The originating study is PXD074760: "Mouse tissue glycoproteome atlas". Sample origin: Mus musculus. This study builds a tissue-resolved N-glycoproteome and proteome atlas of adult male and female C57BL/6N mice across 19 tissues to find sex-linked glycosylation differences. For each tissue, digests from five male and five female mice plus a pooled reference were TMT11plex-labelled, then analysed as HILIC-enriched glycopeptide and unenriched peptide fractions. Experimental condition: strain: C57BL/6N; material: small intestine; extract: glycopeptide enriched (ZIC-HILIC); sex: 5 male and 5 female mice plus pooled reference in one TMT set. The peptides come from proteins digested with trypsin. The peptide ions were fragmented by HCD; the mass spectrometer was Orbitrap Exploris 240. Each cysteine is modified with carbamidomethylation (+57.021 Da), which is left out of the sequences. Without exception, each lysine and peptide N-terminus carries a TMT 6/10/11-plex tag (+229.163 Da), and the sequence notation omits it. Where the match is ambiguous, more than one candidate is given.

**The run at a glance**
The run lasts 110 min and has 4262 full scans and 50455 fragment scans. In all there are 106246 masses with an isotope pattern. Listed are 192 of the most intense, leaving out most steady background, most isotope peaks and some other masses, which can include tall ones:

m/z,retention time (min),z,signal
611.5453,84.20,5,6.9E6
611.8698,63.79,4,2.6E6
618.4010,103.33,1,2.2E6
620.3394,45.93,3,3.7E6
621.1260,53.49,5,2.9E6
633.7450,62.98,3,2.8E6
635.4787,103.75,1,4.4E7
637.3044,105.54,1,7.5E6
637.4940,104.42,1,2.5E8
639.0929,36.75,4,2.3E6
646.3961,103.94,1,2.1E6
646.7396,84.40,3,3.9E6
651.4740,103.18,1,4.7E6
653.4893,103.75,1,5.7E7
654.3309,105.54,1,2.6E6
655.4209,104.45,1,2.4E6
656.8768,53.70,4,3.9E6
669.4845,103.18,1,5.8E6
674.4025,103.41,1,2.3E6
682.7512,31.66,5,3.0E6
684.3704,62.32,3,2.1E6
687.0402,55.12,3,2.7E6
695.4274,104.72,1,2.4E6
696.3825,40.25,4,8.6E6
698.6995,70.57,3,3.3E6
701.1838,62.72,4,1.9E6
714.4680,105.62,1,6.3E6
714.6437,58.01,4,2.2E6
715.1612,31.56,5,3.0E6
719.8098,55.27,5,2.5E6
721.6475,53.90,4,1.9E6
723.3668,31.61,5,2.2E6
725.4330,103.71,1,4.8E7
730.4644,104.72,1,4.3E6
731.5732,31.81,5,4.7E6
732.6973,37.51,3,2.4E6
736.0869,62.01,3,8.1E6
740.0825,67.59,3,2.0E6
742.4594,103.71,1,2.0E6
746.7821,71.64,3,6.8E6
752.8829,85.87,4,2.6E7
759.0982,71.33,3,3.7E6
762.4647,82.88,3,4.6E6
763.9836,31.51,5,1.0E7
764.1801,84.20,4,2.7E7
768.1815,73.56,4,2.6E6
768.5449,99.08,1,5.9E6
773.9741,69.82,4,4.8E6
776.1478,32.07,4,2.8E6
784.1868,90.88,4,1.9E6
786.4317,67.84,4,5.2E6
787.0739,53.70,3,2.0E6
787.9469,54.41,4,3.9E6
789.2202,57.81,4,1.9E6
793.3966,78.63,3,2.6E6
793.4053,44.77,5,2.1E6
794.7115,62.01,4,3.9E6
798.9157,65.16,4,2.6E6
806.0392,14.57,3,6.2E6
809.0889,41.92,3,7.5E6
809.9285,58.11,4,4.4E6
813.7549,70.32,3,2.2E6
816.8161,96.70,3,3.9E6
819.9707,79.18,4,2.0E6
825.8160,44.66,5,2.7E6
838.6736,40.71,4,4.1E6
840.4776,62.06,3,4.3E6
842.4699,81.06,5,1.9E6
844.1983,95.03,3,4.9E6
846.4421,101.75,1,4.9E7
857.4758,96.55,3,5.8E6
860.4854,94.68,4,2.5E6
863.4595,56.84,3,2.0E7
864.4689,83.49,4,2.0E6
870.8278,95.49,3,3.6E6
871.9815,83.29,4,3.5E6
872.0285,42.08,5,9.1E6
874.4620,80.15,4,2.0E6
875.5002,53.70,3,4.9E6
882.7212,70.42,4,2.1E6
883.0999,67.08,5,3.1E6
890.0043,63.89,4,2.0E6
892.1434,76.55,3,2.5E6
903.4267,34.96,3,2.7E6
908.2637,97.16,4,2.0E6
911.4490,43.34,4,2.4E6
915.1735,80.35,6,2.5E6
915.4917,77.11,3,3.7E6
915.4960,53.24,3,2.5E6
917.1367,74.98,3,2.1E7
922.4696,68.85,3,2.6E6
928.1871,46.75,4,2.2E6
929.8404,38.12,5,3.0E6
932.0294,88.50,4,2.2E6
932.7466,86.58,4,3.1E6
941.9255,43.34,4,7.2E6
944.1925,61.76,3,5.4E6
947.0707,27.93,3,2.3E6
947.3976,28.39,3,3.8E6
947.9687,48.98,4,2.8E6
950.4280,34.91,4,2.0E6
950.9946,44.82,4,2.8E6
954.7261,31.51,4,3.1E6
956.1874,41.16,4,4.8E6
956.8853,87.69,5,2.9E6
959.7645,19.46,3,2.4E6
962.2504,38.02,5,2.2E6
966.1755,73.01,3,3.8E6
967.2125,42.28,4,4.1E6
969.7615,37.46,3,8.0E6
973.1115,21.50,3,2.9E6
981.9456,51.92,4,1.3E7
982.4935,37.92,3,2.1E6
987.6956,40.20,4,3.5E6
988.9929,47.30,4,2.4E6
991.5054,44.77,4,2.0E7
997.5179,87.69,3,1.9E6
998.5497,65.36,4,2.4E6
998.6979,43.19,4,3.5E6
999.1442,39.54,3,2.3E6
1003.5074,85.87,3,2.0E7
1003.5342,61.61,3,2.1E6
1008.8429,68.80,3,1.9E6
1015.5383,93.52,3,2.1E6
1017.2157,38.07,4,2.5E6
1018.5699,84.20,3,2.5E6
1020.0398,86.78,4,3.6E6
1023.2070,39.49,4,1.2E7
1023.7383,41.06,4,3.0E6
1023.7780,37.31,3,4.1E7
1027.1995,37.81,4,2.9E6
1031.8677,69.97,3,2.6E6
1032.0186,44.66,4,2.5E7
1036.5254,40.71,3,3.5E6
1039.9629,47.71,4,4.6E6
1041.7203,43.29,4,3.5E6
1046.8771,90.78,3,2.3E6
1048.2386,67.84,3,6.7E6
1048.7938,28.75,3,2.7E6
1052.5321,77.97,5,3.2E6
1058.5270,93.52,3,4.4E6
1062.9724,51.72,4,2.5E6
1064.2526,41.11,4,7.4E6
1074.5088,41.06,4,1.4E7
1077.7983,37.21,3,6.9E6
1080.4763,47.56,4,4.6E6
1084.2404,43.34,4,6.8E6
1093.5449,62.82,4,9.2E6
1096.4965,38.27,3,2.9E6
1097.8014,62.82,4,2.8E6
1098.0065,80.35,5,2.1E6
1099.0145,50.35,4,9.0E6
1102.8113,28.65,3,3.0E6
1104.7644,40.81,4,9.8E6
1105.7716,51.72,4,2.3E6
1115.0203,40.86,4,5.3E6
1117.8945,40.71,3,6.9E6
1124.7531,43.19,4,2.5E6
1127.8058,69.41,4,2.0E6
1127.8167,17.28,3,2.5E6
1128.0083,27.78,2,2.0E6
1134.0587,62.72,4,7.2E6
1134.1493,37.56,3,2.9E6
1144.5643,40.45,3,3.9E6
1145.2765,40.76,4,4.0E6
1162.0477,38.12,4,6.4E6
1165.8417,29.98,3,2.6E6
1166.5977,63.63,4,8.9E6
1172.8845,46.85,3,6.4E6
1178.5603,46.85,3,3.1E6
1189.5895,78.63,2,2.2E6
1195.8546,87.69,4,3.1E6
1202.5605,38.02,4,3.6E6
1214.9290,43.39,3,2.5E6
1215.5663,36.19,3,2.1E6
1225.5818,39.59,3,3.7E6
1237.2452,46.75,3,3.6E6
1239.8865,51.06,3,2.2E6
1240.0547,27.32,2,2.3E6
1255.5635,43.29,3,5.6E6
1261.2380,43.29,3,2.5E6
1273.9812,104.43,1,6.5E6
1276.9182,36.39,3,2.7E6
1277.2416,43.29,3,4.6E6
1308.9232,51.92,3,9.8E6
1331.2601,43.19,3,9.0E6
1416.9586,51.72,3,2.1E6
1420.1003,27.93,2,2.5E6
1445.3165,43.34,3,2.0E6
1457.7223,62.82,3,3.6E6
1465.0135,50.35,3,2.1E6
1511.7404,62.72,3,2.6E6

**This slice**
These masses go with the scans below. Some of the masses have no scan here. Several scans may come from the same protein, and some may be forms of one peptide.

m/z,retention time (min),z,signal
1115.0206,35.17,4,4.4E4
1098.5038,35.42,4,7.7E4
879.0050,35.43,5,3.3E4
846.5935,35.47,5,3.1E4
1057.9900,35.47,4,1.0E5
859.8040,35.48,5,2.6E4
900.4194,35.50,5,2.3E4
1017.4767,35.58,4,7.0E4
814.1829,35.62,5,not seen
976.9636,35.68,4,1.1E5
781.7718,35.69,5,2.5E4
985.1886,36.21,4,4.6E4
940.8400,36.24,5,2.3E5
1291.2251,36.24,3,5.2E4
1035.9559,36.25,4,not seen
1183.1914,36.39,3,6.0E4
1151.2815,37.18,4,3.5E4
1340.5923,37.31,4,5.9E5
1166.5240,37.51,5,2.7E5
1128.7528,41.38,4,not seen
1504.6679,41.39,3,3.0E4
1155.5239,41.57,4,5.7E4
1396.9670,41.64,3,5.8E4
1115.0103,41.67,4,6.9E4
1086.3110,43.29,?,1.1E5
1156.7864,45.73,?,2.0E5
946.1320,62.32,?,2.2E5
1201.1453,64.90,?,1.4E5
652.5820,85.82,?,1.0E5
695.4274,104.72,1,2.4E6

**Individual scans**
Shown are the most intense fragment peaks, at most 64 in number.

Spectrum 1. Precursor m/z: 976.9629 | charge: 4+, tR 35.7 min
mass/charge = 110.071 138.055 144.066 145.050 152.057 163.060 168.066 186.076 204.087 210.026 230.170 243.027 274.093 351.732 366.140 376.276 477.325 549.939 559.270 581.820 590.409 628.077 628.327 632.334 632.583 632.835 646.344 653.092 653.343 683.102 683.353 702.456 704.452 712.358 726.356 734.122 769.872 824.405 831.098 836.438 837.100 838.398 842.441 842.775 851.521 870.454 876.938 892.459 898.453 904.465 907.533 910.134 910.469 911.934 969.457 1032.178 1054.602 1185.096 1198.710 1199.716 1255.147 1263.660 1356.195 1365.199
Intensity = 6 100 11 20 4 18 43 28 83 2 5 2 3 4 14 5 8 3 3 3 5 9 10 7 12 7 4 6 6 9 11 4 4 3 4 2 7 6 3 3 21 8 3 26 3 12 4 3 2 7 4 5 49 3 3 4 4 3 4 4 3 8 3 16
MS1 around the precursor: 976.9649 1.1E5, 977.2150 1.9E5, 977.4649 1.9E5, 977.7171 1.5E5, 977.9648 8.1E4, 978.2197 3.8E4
Fragment annotation: {"y1 +K": 376.276, "y2 +T": 477.325, "y3 +L": 590.409, "y4 +N": 704.452, "y5 +F": 851.521, "b2 +KD": 702.456, "b2++": 351.732, "b6++": 581.820, "b7++ +E": 646.344, "b8++ +C": 726.356, "b9++ +S": 769.872, "b10++ +H": 838.398, "b10+++": 559.270, "b11++ +F": 911.934, "ox HexNAc fragment": 138.055, "ox HexNAc fragment": 144.066, "ox HexNAc-2H2O": 168.066, "ox HexNAc-H2O": 186.076, "ox HexNAc": 204.087, "ox HexHexNAc": 366.140, "Y0++++": 632.334, "Y1++++": 683.102, "Y0+++": 842.775, "Y1+++": 910.469, "Y3+++": 1032.178, "Y0++": 1263.660, "Y1++": 1365.199, "imm. H": 110.071, "intact tag": 230.170, "Y0++++ iso1": 632.583, "Y0++++ iso2": 632.835, "Y1++++ iso1": 683.353}
Candidate: KDTCAQECSHFNLTK with an N-glycan of about 1379 Da, composition not settled
Estimated confidence: strong, 90%

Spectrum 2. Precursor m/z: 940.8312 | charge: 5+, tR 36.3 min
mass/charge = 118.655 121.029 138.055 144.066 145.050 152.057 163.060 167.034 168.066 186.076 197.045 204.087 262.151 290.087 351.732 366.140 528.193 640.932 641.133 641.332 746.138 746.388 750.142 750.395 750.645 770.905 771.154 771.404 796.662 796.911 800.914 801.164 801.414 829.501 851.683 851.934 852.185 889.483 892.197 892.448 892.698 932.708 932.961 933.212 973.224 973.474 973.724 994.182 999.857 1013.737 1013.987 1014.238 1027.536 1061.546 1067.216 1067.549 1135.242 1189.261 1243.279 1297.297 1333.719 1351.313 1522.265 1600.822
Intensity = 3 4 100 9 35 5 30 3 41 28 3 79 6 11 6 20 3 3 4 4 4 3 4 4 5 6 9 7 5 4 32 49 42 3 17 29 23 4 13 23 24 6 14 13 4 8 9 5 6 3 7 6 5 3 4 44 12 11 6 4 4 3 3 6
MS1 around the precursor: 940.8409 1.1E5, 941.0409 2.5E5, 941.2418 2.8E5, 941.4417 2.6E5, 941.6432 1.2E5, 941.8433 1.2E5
Fragment annotation: no ion series assigned
Candidate: unassigned

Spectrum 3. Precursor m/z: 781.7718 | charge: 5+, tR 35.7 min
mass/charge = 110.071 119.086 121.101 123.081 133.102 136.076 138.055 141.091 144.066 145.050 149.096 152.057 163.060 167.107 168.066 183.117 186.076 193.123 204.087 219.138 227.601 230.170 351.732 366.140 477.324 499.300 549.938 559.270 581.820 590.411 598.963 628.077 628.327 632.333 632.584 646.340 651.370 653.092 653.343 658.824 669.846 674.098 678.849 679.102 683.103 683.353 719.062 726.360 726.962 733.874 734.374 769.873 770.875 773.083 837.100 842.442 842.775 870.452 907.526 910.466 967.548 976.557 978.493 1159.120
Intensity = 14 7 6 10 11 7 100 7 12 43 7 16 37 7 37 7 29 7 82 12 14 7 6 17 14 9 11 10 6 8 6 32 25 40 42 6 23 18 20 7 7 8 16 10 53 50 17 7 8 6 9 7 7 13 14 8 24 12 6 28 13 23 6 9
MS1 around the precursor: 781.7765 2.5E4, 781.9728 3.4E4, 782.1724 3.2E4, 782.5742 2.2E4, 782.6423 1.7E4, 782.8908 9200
Fragment annotation: {"y2 +TK": 477.324, "y3 +L": 590.411, "b2++ +KD": 351.732, "b6++": 581.820, "b7++ +E": 646.340, "b8++ +C": 726.360, "b9++ +S": 769.873, "b10+++ +H": 559.270, "ox HexNAc fragment": 138.055, "ox HexNAc fragment": 144.066, "ox HexNAc-2H2O": 168.066, "ox HexNAc-H2O": 186.076, "ox HexNAc": 204.087, "ox HexHexNAc": 366.140, "Y0++++": 632.333, "Y1++++": 683.103, "Y2++++": 733.874, "Y0+++": 842.775, "Y1+++": 910.466, "imm. H": 110.071, "intact tag": 230.170, "Y0++++ iso1": 632.584, "Y1++++ iso1": 683.353}
Candidate: KDTCAQECSHFNLTK carrying about 1379 Da of N-glycan of unsettled composition
Estimated confidence: strong, 90%

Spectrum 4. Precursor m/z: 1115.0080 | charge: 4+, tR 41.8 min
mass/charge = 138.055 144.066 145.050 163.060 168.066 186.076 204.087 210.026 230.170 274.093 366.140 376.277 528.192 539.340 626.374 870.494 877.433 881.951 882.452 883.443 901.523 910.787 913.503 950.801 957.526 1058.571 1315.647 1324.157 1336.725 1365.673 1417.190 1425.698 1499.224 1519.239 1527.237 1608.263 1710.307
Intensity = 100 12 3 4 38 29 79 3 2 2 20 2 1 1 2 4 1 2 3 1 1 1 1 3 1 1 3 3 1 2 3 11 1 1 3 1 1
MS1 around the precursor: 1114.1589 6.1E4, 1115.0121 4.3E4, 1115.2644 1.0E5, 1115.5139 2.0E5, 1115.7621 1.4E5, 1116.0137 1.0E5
Fragment annotation: {"y1 +K": 376.277, "y2 +Y": 539.340, "y3 +S": 626.374, "y6 +SPF": 957.526, "b5": 870.494, "b7 +TS": 1058.571, "b9 +EQ": 1315.647, "ox HexNAc fragment": 138.055, "ox HexNAc fragment": 144.066, "ox HexNAc-2H2O": 168.066, "ox HexNAc-H2O": 186.076, "ox HexNAc": 204.087, "ox HexHexNAc": 366.140, "ox Hex2HexNAc": 528.192, "Y1+++": 950.801, "Y0++": 1324.157, "Y1++": 1425.698, "Y2++": 1527.237, "Y3++": 1608.263, "intact tag": 230.170}
Candidate: LRNPCTSEQNCTSPFSYK, glycosylated (about 1810 Da of glycan, composition uncertain)
Estimated confidence: strong, 90%

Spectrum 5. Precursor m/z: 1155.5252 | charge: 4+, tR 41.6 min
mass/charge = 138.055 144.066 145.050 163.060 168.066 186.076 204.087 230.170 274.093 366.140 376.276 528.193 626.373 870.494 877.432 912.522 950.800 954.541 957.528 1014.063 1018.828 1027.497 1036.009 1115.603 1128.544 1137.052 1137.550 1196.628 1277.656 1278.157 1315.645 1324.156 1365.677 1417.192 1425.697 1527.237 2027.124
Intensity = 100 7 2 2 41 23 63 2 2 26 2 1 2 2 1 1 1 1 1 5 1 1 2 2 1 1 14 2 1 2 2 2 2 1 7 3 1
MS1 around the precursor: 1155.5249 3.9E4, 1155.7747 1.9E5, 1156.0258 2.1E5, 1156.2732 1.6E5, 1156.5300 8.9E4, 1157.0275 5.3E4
Fragment annotation: {"y1 +K": 376.276, "y3 +SY": 626.373, "y6 +SPF": 957.528, "ox HexNAc fragment": 138.055, "ox HexNAc fragment": 144.066, "ox HexNAc-2H2O": 168.066, "ox HexNAc-H2O": 186.076, "ox HexNAc": 204.087, "ox HexHexNAc": 366.140, "ox Hex2HexNAc": 528.193, "Y1+++": 950.800, "Y0++": 1324.156, "Y1++": 1425.697, "Y2++": 1527.237, "intact tag": 230.170}
Candidate: LRNPCTSEQNCTSPFSYK, glycosylated (about 1972 Da of glycan, composition uncertain)
Estimated confidence: strong, 90%

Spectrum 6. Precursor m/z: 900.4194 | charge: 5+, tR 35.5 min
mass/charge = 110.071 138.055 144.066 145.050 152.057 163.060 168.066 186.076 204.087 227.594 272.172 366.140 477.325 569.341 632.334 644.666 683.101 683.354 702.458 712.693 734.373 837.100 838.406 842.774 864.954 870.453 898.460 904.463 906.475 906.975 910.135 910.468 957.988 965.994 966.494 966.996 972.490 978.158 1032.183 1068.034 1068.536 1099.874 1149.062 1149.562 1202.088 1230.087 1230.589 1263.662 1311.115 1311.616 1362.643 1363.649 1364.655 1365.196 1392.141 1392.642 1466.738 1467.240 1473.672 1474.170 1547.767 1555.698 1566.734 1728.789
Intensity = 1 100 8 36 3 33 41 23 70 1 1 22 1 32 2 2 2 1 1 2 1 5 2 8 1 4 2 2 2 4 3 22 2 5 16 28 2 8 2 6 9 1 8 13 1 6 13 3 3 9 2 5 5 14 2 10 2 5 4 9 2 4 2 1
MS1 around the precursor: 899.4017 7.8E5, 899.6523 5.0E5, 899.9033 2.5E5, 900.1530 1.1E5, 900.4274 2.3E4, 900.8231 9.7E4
Fragment annotation: {"y2 +TK": 477.325, "b2 +KD": 702.458, "b10++": 838.406, "ox HexNAc fragment": 138.055, "ox HexNAc fragment": 144.066, "ox HexNAc-2H2O": 168.066, "ox HexNAc-H2O": 186.076, "ox HexNAc": 204.087, "ox HexHexNAc": 366.140, "Y0++++": 632.334, "Y1++++": 683.101, "Y0+++": 842.774, "Y1+++": 910.468, "Y2+++": 978.158, "Y3+++": 1032.183, "Y0++": 1263.662, "Y1++": 1365.196, "Y2++": 1466.738, "Y3++": 1547.767, "imm. H": 110.071, "Y1++++ iso1": 683.354, "Y2++ iso1": 1467.240}
Candidate: KDTCAQECSHFNLTK carrying about 1972 Da of N-glycan of unsettled composition
Estimated confidence: strong, 90%

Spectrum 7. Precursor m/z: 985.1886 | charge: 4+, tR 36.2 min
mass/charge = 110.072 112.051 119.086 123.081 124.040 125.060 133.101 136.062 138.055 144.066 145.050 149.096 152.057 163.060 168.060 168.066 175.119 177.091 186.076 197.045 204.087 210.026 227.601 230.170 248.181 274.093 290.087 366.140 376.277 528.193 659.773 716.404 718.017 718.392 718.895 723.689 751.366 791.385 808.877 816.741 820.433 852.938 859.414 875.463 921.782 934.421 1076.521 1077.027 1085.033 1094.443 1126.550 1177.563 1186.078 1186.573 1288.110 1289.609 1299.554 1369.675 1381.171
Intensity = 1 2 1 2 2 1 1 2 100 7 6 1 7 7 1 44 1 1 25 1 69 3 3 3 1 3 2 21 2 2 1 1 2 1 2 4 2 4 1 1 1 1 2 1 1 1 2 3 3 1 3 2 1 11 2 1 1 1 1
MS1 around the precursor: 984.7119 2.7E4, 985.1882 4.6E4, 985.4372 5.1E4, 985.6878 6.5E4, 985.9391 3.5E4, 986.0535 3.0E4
Fragment annotation: {"y1 +K": 376.277, "b6": 934.421, "b7 +C": 1094.443, "b9++ +SH": 659.773, "ox HexNAc fragment": 138.055, "ox HexNAc fragment": 144.066, "ox HexNAc-2H2O": 168.066, "ox HexNAc-H2O": 186.076, "ox HexNAc": 204.087, "ox HexHexNAc": 366.140, "ox Hex2HexNAc": 528.193, "Y0+++": 723.689, "Y1+++": 791.385, "Y0++": 1085.033, "Y1++": 1186.573, "Y2++": 1288.110, "imm. H": 110.072, "intact tag": 230.170}
Candidate: DTCAQECSHFNLTK carrying about 1769 Da of N-glycan of unsettled composition
Estimated confidence: strong, 90%

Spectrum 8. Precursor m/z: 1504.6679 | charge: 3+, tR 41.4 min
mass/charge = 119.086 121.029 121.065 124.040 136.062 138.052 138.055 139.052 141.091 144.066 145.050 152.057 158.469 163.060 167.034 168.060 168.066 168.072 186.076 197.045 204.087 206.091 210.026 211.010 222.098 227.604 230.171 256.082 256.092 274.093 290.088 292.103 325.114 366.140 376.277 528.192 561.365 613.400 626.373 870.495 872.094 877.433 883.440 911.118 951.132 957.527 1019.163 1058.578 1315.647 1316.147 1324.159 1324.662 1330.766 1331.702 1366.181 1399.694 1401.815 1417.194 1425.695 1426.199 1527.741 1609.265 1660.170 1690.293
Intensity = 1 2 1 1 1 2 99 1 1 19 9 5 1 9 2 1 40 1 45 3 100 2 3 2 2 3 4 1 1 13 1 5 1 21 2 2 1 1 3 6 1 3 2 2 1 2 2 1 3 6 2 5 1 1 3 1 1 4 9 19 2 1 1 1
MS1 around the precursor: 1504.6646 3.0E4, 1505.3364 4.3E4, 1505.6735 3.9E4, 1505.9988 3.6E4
Fragment annotation: {"y1 +K": 376.277, "y3 +SY": 626.373, "y6 +SPF": 957.527, "b3 +LRN": 613.400, "ox HexNAc fragment": 138.055, "ox HexNAc fragment": 144.066, "ox HexNAc-2H2O": 168.066, "ox HexNAc-H2O": 186.076, "ox HexNAc": 204.087, "ox HexHexNAc": 366.140, "ox Hex2HexNAc": 528.192, "Y0++": 1324.159, "Y1++": 1425.695, "intact tag": 230.171, "Y0++ iso1": 1324.662, "Y1++ iso1": 1426.199}
Candidate: LRNPCTSEQNCTSPFSYK with an N-glycan of about 1865 Da, composition not settled
Estimated confidence: strong, 90%

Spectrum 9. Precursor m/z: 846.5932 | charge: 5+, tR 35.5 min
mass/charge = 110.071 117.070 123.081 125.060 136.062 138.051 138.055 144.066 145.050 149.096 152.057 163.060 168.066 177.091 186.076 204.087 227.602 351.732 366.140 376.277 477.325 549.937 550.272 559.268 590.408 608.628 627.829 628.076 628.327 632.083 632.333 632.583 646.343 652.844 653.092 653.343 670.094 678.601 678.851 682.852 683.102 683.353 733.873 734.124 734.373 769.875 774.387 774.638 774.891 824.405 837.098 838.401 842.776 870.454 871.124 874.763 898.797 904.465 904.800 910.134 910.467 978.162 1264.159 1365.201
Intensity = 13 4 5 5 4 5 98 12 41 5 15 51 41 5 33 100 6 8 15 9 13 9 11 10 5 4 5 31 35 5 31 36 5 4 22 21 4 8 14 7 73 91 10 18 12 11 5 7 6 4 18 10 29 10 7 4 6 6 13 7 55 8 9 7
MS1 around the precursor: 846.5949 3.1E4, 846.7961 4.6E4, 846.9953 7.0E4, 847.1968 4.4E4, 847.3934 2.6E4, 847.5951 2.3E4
Fragment annotation: {"y1 +K": 376.277, "y2 +T": 477.325, "y3 +L": 590.408, "y9++": 682.852, "b2++ +KD": 351.732, "b7++": 646.343, "b9++ +CS": 769.875, "b10++ +H": 838.401, "b10+++": 559.268, "ox HexNAc fragment": 138.055, "ox HexNAc fragment": 144.066, "ox HexNAc-2H2O": 168.066, "ox HexNAc-H2O": 186.076, "ox HexNAc": 204.087, "ox HexHexNAc": 366.140, "Y0++++": 632.333, "Y1++++": 683.102, "Y2++++": 733.873, "Y3++++": 774.387, "Y0+++": 842.776, "Y1+++": 910.467, "Y2+++": 978.162, "Y1++": 1365.201, "imm. H": 110.071, "Y0++++ iso1": 632.583, "Y1++++ iso1": 683.353, "Y2++++ iso1": 734.124, "Y2++++ iso2": 734.373, "Y3++++ iso1": 774.638, "Y3++++ iso2": 774.891}
Candidate: KDTCAQECSHFNLTK carrying about 1703 Da of N-glycan of unsettled composition
Estimated confidence: strong, 90%

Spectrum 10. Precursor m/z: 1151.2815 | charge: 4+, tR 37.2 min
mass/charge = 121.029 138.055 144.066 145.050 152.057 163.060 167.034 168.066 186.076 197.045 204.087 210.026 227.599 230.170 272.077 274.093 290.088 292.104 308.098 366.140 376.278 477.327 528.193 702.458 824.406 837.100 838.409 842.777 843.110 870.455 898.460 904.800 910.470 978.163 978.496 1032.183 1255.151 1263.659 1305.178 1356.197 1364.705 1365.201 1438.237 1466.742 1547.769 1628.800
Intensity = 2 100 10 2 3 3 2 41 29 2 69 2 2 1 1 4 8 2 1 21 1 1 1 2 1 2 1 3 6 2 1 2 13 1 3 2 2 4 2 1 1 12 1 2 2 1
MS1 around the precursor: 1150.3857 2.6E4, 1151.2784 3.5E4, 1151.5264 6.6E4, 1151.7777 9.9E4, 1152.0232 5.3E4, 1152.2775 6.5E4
Fragment annotation: {"y1 +K": 376.278, "y2 +T": 477.327, "y9": 1364.705, "b2 +KD": 702.458, "b10++": 838.409, "ox HexNAc fragment": 138.055, "ox HexNAc fragment": 144.066, "ox HexNAc-2H2O": 168.066, "ox HexNAc-H2O": 186.076, "ox HexNAc": 204.087, "ox NeuAc-H2O": 274.093, "ox NeuAc": 292.104, "ox HexHexNAc": 366.140, "ox Hex2HexNAc": 528.193, "Y0+++": 842.777, "Y1+++": 910.470, "Y2+++": 978.163, "Y3+++": 1032.183, "Y0++": 1263.659, "Y1++": 1365.201, "Y2++": 1466.742, "Y3++": 1547.769, "Y4++": 1628.800, "intact tag": 230.170, "Y0+++ iso1": 843.110, "Y2+++ iso1": 978.496}
Candidate: KDTCAQECSHFNLTK carrying about 2076 Da of N-glycan of unsettled composition
Estimated confidence: strong, 90%

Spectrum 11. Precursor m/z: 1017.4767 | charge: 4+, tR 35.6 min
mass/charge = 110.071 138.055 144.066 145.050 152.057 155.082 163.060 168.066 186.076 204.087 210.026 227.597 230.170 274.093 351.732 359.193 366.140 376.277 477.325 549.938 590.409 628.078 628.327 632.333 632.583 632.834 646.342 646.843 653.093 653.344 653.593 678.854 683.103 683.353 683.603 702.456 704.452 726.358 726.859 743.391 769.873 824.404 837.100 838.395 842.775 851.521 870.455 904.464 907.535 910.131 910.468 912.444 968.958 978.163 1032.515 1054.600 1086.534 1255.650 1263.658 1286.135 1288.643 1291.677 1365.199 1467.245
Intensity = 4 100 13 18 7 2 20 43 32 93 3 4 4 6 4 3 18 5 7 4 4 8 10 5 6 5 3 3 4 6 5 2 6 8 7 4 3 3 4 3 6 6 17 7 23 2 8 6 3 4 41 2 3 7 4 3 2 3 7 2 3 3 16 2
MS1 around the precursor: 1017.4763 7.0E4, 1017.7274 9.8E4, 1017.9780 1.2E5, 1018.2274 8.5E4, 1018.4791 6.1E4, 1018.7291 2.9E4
Fragment annotation: {"y1 +K": 376.277, "y2 +T": 477.325, "y3 +L": 590.409, "y4 +N": 704.452, "y5 +F": 851.521, "b2 +KD": 702.456, "b2++": 351.732, "b7": 1291.677, "b7++": 646.342, "b8++ +C": 726.358, "b9++ +S": 769.873, "b10++ +H": 838.395, "b12++ +FN": 968.958, "ox HexNAc fragment": 138.055, "ox HexNAc fragment": 144.066, "ox HexNAc-2H2O": 168.066, "ox HexNAc-H2O": 186.076, "ox HexNAc": 204.087, "ox HexHexNAc": 366.140, "Y0++++": 632.333, "Y1++++": 683.103, "Y0+++": 842.775, "Y1+++": 910.468, "Y2+++": 978.163, "Y0++": 1263.658, "Y1++": 1365.199, "imm. H": 110.071, "intact tag": 230.170, "Y0++++ iso1": 632.583, "Y0++++ iso2": 632.834, "b7++ iso1": 646.843, "Y1++++ iso1": 683.353, "Y1++++ iso2": 683.603, "b8++ iso1": 726.859}
Candidate: KDTCAQECSHFNLTK, glycosylated (about 1541 Da of glycan, composition uncertain)
Estimated confidence: strong, 90%

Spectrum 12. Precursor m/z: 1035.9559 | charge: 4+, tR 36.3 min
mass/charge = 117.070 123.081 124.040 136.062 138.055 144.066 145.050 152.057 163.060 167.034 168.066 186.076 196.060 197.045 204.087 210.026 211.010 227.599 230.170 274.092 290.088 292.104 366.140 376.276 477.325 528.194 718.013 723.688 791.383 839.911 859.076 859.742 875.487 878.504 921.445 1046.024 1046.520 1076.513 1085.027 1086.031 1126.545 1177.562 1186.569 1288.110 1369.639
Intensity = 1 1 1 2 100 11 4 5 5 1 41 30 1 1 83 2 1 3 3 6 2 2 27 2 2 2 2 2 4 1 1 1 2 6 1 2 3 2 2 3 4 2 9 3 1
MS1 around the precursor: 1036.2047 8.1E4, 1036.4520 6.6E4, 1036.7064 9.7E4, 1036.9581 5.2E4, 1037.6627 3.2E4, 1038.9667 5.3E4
Fragment annotation: no ion series assigned
Candidate: unassigned

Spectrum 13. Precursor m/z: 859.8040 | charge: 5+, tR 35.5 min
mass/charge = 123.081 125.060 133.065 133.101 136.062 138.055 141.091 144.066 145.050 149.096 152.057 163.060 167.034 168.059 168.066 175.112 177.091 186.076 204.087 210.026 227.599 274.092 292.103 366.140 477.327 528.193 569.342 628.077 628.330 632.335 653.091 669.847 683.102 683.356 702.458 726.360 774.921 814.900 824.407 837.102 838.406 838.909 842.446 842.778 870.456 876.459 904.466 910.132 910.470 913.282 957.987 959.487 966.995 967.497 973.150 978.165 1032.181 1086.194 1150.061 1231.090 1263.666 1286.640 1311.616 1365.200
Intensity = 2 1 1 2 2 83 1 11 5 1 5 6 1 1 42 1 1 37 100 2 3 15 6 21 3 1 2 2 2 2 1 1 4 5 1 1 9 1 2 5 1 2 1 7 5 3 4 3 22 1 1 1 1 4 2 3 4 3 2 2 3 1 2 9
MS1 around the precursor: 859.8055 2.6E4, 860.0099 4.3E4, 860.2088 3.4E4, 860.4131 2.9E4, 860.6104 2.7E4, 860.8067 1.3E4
Fragment annotation: {"y2 +TK": 477.327, "b2 +KD": 702.458, "b8++": 726.360, "b10++ +SH": 838.406, "ox HexNAc fragment": 138.055, "ox HexNAc fragment": 144.066, "ox HexNAc-2H2O": 168.066, "ox HexNAc-H2O": 186.076, "ox HexNAc": 204.087, "ox HexHexNAc": 366.140, "ox Hex2HexNAc": 528.193, "Y0++++": 632.335, "Y1++++": 683.102, "Y4++++": 814.900, "Y0+++": 842.778, "Y1+++": 910.470, "Y2+++": 978.165, "Y3+++": 1032.181, "Y4+++": 1086.194, "Y0++": 1263.666, "Y1++": 1365.200, "Y1++++ iso1": 683.356, "b10++ iso1": 838.909}
Candidate: KDTCAQECSHFNLTK carrying about 1769 Da of N-glycan of unsettled composition
Estimated confidence: strong, 90%

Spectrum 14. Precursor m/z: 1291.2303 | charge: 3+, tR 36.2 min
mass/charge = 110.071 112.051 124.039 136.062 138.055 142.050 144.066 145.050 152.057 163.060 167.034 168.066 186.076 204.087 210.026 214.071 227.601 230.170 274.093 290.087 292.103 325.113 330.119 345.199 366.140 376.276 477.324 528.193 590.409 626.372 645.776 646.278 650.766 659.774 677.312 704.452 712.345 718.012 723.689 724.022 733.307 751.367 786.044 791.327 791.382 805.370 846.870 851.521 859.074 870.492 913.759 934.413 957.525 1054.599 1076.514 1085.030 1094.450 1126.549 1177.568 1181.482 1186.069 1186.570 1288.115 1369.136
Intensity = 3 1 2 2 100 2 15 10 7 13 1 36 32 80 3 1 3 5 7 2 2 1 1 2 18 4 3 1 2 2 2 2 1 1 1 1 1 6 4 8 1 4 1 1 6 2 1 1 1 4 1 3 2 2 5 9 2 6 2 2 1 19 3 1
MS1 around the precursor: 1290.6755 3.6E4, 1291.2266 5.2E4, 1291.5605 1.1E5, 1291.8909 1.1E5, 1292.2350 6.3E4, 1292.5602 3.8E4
Fragment annotation: {"y1 +K": 376.276, "y2 +T": 477.324, "y3 +L": 590.409, "y4 +N": 704.452, "y5 +F": 851.521, "b1 +D": 345.199, "b4 +TCA": 677.312, "b5 +Q": 805.370, "b6 +E": 934.413, "b7 +C": 1094.450, "b8 +S": 1181.482, "b9++ +H": 659.774, "b10++ +F": 733.307, "b12++ +NL": 846.870, "b9-H2O++": 650.766, "ox HexNAc fragment": 138.055, "ox HexNAc fragment": 144.066, "ox HexNAc-2H2O": 168.066, "ox HexNAc-H2O": 186.076, "ox HexNAc": 204.087, "ox HexHexNAc": 366.140, "ox Hex2HexNAc": 528.193, "Y0+++": 723.689, "Y1+++": 791.382, "Y2+++": 859.074, "Y0++": 1085.030, "Y1++": 1186.570, "Y2++": 1288.115, "Y3++": 1369.136, "imm. H": 110.071, "intact tag": 230.170, "Y0+++ iso1": 724.022}
Candidate: DTCAQECSHFNLTK plus an N-glycan near 1703 Da; its composition is open
Estimated confidence: strong, 90%

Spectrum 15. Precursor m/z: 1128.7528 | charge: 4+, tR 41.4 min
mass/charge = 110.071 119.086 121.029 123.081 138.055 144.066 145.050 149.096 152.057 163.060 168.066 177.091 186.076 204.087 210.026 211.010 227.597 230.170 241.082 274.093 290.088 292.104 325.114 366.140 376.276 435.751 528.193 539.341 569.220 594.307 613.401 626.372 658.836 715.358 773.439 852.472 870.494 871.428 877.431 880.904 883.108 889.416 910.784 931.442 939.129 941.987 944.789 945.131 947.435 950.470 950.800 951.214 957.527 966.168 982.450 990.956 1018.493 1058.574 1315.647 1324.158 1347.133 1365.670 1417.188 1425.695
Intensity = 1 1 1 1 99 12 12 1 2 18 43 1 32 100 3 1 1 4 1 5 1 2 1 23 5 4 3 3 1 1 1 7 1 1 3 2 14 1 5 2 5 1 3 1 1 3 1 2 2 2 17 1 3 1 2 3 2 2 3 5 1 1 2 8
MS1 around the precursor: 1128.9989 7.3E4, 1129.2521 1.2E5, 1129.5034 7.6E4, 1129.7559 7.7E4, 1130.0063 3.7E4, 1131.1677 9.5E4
Fragment annotation: {"y1 +K": 376.276, "y2 +Y": 539.341, "y3 +S": 626.372, "y4 +F": 773.439, "y6 +SP": 957.527, "b3 +LRN": 613.401, "b5 +PC": 870.494, "b5++": 435.751, "b7 +TS": 1058.574, "b8++ +E": 594.307, "b10++ +QN": 715.358, "b13++ +CTS": 889.416, "b5-H2O": 852.472, "b13-NH3++": 880.904, "ox HexNAc fragment": 138.055, "ox HexNAc fragment": 144.066, "ox HexNAc-2H2O": 168.066, "ox HexNAc-H2O": 186.076, "ox HexNAc": 204.087, "ox HexHexNAc": 366.140, "ox Hex2HexNAc": 528.193, "Y0+++": 883.108, "Y1+++": 950.800, "Y2+++": 1018.493, "Y0++": 1324.158, "Y1++": 1425.695, "intact tag": 230.170}
Candidate: LRNPCTSEQNCTSPFSYK carrying about 1865 Da of N-glycan of unsettled composition
Estimated confidence: strong, 90%

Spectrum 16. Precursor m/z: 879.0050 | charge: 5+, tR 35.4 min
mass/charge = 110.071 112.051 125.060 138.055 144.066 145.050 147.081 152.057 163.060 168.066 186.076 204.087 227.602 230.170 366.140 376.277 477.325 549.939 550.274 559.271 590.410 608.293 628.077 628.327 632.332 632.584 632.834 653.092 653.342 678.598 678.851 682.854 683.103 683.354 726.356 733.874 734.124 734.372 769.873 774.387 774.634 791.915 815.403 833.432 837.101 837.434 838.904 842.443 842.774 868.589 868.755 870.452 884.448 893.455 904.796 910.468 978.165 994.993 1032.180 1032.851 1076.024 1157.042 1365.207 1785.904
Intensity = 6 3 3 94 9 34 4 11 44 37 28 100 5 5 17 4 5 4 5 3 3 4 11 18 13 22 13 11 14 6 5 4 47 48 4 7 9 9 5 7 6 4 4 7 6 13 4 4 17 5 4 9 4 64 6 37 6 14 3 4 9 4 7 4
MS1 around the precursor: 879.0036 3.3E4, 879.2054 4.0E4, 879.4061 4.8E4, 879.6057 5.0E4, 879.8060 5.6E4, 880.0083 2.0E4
Fragment annotation: {"y1 +K": 376.277, "y2 +T": 477.325, "y3 +L": 590.410, "y9++": 682.854, "b8++": 726.356, "b9++ +S": 769.873, "b10+++ +H": 559.271, "b11+++ +F": 608.293, "b14++ +NLT": 1076.024, "ox HexNAc fragment": 138.055, "ox HexNAc fragment": 144.066, "ox HexNAc-2H2O": 168.066, "ox HexNAc-H2O": 186.076, "ox HexNAc": 204.087, "ox HexHexNAc": 366.140, "Y0++++": 632.332, "Y1++++": 683.103, "Y2++++": 733.874, "Y3++++": 774.387, "Y0+++": 842.774, "Y1+++": 910.468, "Y2+++": 978.165, "Y3+++": 1032.180, "Y1++": 1365.207, "imm. H": 110.071, "intact tag": 230.170, "Y0++++ iso1": 632.584, "Y0++++ iso2": 632.834, "Y1++++ iso1": 683.354, "Y2++++ iso1": 734.124, "Y2++++ iso2": 734.372, "Y3++++ iso1": 774.634}
Candidate: KDTCAQECSHFNLTK, glycosylated (about 1865 Da of glycan, composition uncertain)
Estimated confidence: strong, 90%

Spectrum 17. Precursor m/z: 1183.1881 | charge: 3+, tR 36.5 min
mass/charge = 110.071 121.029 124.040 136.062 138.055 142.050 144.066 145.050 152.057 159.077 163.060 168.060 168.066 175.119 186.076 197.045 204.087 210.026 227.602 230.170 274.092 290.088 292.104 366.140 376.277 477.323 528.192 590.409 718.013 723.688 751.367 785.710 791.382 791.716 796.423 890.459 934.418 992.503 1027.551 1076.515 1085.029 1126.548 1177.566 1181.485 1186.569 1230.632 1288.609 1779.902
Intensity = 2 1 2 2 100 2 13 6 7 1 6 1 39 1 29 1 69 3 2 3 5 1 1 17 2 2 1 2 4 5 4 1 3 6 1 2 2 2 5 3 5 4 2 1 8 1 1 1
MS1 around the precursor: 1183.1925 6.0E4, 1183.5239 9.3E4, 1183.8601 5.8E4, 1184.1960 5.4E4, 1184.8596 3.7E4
Fragment annotation: {"y1 +K": 376.277, "y2 +T": 477.323, "y3 +L": 590.409, "b6": 934.418, "b8 +CS": 1181.485, "ox HexNAc fragment": 138.055, "ox HexNAc fragment": 144.066, "ox HexNAc-2H2O": 168.066, "ox HexNAc-H2O": 186.076, "ox HexNAc": 204.087, "ox HexHexNAc": 366.140, "ox Hex2HexNAc": 528.192, "Y0+++": 723.688, "Y1+++": 791.382, "Y0++": 1085.029, "Y1++": 1186.569, "imm. H": 110.071, "intact tag": 230.170, "Y1+++ iso1": 791.716}
Candidate: DTCAQECSHFNLTK plus an N-glycan near 1379 Da; its composition is open
Estimated confidence: strong, 90%

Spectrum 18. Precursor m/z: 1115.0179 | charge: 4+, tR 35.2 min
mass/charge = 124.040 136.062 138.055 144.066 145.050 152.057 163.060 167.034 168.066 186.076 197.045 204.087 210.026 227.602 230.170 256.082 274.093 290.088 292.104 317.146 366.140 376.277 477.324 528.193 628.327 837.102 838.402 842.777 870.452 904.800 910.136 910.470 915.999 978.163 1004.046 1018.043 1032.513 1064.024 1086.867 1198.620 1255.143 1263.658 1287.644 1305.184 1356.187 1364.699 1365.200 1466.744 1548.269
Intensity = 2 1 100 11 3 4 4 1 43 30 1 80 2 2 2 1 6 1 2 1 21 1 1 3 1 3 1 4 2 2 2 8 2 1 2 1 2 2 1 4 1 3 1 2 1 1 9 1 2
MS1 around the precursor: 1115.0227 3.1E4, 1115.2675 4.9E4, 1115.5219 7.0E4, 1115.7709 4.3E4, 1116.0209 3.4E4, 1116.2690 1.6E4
Fragment annotation: {"y1 +K": 376.277, "y2 +T": 477.324, "y9": 1364.699, "b10++": 838.402, "ox HexNAc fragment": 138.055, "ox HexNAc fragment": 144.066, "ox HexNAc-2H2O": 168.066, "ox HexNAc-H2O": 186.076, "ox HexNAc": 204.087, "ox HexHexNAc": 366.140, "ox Hex2HexNAc": 528.193, "Y0+++": 842.777, "Y1+++": 910.470, "Y2+++": 978.163, "Y0++": 1263.658, "Y1++": 1365.200, "Y2++": 1466.744, "intact tag": 230.170}
Candidate: KDTCAQECSHFNLTK carrying about 1931 Da of N-glycan of unsettled composition
Estimated confidence: strong, 90%

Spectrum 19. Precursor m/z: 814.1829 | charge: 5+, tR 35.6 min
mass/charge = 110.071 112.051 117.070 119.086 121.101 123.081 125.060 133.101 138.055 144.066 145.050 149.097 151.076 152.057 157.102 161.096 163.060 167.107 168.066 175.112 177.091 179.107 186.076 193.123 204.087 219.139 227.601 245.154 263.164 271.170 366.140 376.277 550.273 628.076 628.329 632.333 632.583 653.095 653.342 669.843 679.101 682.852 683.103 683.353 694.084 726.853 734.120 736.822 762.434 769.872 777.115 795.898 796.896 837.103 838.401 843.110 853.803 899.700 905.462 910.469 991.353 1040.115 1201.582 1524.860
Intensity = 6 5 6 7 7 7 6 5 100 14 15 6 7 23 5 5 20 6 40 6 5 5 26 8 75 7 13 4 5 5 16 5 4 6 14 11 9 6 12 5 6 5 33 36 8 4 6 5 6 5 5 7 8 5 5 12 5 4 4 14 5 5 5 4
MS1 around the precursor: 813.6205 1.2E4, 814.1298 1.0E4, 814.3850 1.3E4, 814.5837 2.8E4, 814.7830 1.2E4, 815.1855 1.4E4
Fragment annotation: {"y1 +K": 376.277, "y9++": 682.852, "b9++": 769.872, "b10++ +H": 838.401, "ox HexNAc fragment": 138.055, "ox HexNAc fragment": 144.066, "ox HexNAc-2H2O": 168.066, "ox HexNAc-H2O": 186.076, "ox HexNAc": 204.087, "ox HexHexNAc": 366.140, "Y0++++": 632.333, "Y1++++": 683.103, "Y1+++": 910.469, "imm. H": 110.071, "Y0++++ iso1": 632.583, "Y1++++ iso1": 683.353}
Candidate: KDTCAQECSHFNLTK, glycosylated (about 1541 Da of glycan, composition uncertain)
Estimated confidence: strong, 90%

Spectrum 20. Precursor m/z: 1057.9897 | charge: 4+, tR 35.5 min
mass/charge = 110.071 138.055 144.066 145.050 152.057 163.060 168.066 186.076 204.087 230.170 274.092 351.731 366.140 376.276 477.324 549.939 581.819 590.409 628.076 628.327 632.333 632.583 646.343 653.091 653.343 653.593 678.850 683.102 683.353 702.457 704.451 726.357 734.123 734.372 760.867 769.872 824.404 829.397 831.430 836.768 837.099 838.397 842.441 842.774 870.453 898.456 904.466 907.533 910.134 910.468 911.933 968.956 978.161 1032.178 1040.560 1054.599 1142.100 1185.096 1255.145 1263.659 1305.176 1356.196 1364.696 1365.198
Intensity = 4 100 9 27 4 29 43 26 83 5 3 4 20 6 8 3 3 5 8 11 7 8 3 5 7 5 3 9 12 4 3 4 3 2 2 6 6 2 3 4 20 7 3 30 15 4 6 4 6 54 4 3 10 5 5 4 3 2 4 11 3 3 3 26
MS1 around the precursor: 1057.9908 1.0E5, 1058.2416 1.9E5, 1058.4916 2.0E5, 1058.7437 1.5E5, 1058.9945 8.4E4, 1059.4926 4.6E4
Fragment annotation: {"y1 +K": 376.276, "y2 +T": 477.324, "y3 +L": 590.409, "y4 +N": 704.451, "y9": 1364.696, "b2 +KD": 702.457, "b2++": 351.731, "b6++": 581.819, "b7++ +E": 646.343, "b8++ +C": 726.357, "b9++ +S": 769.872, "b10++ +H": 838.397, "b11++ +F": 911.933, "b12++ +N": 968.956, "b9-H2O++": 760.867, "b10-H2O++": 829.397, "ox HexNAc fragment": 138.055, "ox HexNAc fragment": 144.066, "ox HexNAc-2H2O": 168.066, "ox HexNAc-H2O": 186.076, "ox HexNAc": 204.087, "ox HexHexNAc": 366.140, "Y0++++": 632.333, "Y1++++": 683.102, "Y0+++": 842.774, "Y1+++": 910.468, "Y2+++": 978.161, "Y3+++": 1032.178, "Y0++": 1263.659, "Y1++": 1365.198, "imm. H": 110.071, "intact tag": 230.170, "Y0++++ iso1": 632.583, "Y1++++ iso1": 683.353}
Candidate: KDTCAQECSHFNLTK with an N-glycan of about 1703 Da, composition not settled
Estimated confidence: strong, 90%

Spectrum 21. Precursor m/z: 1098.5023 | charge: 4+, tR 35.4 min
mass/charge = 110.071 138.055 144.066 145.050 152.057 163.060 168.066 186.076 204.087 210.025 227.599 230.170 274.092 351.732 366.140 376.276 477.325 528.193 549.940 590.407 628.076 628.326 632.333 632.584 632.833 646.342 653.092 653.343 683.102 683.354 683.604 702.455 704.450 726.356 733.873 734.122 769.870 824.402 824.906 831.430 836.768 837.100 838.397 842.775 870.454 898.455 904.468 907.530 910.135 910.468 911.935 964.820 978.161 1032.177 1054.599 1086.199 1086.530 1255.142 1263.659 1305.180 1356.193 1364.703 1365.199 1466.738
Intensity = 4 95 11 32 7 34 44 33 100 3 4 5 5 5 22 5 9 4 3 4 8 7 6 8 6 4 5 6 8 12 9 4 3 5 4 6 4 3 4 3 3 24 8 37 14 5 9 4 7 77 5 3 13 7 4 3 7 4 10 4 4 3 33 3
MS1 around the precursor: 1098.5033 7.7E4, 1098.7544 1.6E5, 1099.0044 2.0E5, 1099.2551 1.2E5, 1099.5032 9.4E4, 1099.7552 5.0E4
Fragment annotation: {"y1 +K": 376.276, "y2 +T": 477.325, "y3 +L": 590.407, "y4 +N": 704.450, "b2 +KD": 702.455, "b2++": 351.732, "b7++": 646.342, "b8++ +C": 726.356, "b9++ +S": 769.870, "b10++ +H": 838.397, "b11++ +F": 911.935, "ox HexNAc fragment": 138.055, "ox HexNAc fragment": 144.066, "ox HexNAc-2H2O": 168.066, "ox HexNAc-H2O": 186.076, "ox HexNAc": 204.087, "ox HexHexNAc": 366.140, "ox Hex2HexNAc": 528.193, "Y0++++": 632.333, "Y1++++": 683.102, "Y2++++": 733.873, "Y0+++": 842.775, "Y1+++": 910.468, "Y2+++": 978.161, "Y3+++": 1032.177, "Y4+++": 1086.199, "Y0++": 1263.659, "Y1++": 1365.199, "Y2++": 1466.738, "imm. H": 110.071, "intact tag": 230.170, "Y0++++ iso1": 632.584, "Y0++++ iso2": 632.833, "Y1++++ iso1": 683.354, "Y1++++ iso2": 683.604, "Y2++++ iso1": 734.122, "Y4+++ iso1": 1086.530}
Candidate: KDTCAQECSHFNLTK, glycosylated (about 1865 Da of glycan, composition uncertain)
Estimated confidence: strong, 90%

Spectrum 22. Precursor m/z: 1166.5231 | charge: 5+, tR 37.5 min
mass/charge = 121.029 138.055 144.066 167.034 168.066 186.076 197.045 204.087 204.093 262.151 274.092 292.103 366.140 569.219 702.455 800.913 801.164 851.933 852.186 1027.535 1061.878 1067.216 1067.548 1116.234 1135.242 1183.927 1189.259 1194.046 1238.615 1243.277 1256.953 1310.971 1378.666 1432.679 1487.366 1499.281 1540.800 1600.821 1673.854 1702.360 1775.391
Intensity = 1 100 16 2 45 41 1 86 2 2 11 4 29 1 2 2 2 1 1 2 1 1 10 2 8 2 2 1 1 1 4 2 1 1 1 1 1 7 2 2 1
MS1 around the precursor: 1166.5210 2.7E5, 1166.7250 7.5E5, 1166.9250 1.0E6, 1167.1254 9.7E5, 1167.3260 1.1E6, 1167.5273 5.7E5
Fragment annotation: no ion series assigned
Candidate: unidentified

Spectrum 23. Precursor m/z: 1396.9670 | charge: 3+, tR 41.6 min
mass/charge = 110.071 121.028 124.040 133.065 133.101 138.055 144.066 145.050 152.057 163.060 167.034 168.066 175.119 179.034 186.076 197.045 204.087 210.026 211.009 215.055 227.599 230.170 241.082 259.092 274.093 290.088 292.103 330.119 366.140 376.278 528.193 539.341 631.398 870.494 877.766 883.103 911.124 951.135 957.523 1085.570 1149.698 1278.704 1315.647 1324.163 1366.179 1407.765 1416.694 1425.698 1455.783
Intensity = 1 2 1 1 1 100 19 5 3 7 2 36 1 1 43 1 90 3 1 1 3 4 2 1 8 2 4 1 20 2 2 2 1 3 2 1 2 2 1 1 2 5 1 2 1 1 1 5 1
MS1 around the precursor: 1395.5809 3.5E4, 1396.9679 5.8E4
Fragment annotation: {"y1 +K": 376.278, "y2 +Y": 539.341, "y6": 957.523, "b5": 870.494, "b9": 1315.647, "ox HexNAc fragment": 138.055, "ox HexNAc fragment": 144.066, "ox HexNAc-2H2O": 168.066, "ox HexNAc-H2O": 186.076, "ox HexNAc": 204.087, "ox HexHexNAc": 366.140, "ox Hex2HexNAc": 528.193, "Y0+++": 883.103, "Y0++": 1324.163, "Y1++": 1425.698, "intact tag": 230.170}
Candidate: LRNPCTSEQNCTSPFSYK with an N-glycan of about 1541 Da, composition not settled, taking the precursor as the M+1 isotope peak
Estimated confidence: strong, 90%

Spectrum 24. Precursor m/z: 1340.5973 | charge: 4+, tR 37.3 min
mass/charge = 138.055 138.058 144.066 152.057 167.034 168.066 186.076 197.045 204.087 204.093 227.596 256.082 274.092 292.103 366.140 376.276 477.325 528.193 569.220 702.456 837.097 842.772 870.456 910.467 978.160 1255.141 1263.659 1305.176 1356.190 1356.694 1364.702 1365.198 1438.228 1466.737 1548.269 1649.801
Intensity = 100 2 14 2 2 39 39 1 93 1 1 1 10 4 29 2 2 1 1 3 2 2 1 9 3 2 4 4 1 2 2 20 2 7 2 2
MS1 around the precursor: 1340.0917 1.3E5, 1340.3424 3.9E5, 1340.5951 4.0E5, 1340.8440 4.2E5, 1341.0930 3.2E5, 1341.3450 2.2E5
Fragment annotation: {"y1 +K": 376.276, "y2 +T": 477.325, "y9": 1364.702, "b2 +KD": 702.456, "ox HexNAc fragment": 138.055, "ox HexNAc fragment": 144.066, "ox HexNAc-2H2O": 168.066, "ox HexNAc-H2O": 186.076, "ox HexNAc": 204.087, "ox NeuAc-H2O": 274.092, "ox NeuAc": 292.103, "ox HexHexNAc": 366.140, "ox Hex2HexNAc": 528.193, "Y0+++": 842.772, "Y1+++": 910.467, "Y2+++": 978.160, "Y0++": 1263.659, "Y1++": 1365.198, "Y1+Fuc++": 1438.228, "Y2++": 1466.737}
Candidate: KDTCAQECSHFN(HexNAc7Hex6Fuc1NeuAc1)LTK isolated at M+2
Estimated confidence: strong, 90%

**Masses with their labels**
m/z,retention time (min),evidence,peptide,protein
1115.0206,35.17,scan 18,KDTCAQECSHFNLTK carrying about 1931 Da of N-glycan of unsettled composition,Itgb1
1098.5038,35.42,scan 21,"KDTCAQECSHFNLTK, glycosylated (about 1865 Da of glycan, composition uncertain)",Itgb1
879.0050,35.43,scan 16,"KDTCAQECSHFNLTK with an N-glycan of about 1865 Da, composition not settled",Itgb1
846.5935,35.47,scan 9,KDTCAQECSHFNLTK plus an N-glycan near 1703 Da; its composition is open,Itgb1
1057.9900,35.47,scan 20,KDTCAQECSHFNLTK plus an N-glycan near 1703 Da; its composition is open,Itgb1
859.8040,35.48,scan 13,KDTCAQECSHFNLTK plus an N-glycan near 1769 Da; its composition is open,Itgb1
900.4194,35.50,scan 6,"KDTCAQECSHFNLTK with an N-glycan of about 1972 Da, composition not settled",Itgb1
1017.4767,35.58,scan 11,"KDTCAQECSHFNLTK, glycosylated (about 1541 Da of glycan, composition uncertain)",Itgb1
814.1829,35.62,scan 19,"KDTCAQECSHFNLTK with an N-glycan of about 1541 Da, composition not settled",Itgb1
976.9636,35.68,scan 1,KDTCAQECSHFNLTK plus an N-glycan near 1379 Da; its composition is open,Itgb1
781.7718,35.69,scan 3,KDTCAQECSHFNLTK carrying about 1379 Da of N-glycan of unsettled composition,Itgb1
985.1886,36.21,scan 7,"DTCAQECSHFNLTK, glycosylated (about 1769 Da of glycan, composition uncertain)",Itgb1
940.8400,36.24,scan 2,unassigned,-
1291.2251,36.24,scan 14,"DTCAQECSHFNLTK with an N-glycan of about 1703 Da, composition not settled",Itgb1
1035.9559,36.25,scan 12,unassigned,-
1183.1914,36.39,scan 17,DTCAQECSHFNLTK carrying about 1379 Da of N-glycan of unsettled composition,Itgb1
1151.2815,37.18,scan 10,"KDTCAQECSHFNLTK with an N-glycan of about 2076 Da, composition not settled",Itgb1
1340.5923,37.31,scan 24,KDTCAQECSHFN(HexNAc7Hex6Fuc1NeuAc1)LTK isolated at M+2,Itgb1
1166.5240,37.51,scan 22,unassigned,-
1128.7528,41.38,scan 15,"LRNPCTSEQNCTSPFSYK, glycosylated (about 1865 Da of glycan, composition uncertain)",Itgb1
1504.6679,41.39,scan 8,"LRNPCTSEQNCTSPFSYK with an N-glycan of about 1865 Da, composition not settled",Itgb1
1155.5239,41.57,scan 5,"LRNPCTSEQNCTSPFSYK, glycosylated (about 1972 Da of glycan, composition uncertain)",Itgb1
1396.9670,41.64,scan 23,"LRNPCTSEQNCTSPFSYK plus an N-glycan near 1541 Da; its composition is open, taking the precursor as the M+1 isotope peak",Itgb1
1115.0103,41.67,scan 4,LRNPCTSEQNCTSPFSYK carrying about 1810 Da of N-glycan of unsettled composition,Itgb1
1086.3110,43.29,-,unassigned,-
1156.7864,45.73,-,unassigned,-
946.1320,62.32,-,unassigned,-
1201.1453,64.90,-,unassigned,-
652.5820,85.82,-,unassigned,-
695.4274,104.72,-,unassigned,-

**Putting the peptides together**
- Scans 1, 3, 4, 5, 6, 7, 8, 9, 10, 11, 13, 14, 15, 16, 17, 18, 19, 20, 21, 23 and 24: 3 peptides of Integrin beta-1 (Itgb1, P09055). These scans cover residues 203-220 and 658-672 of its 798 residues.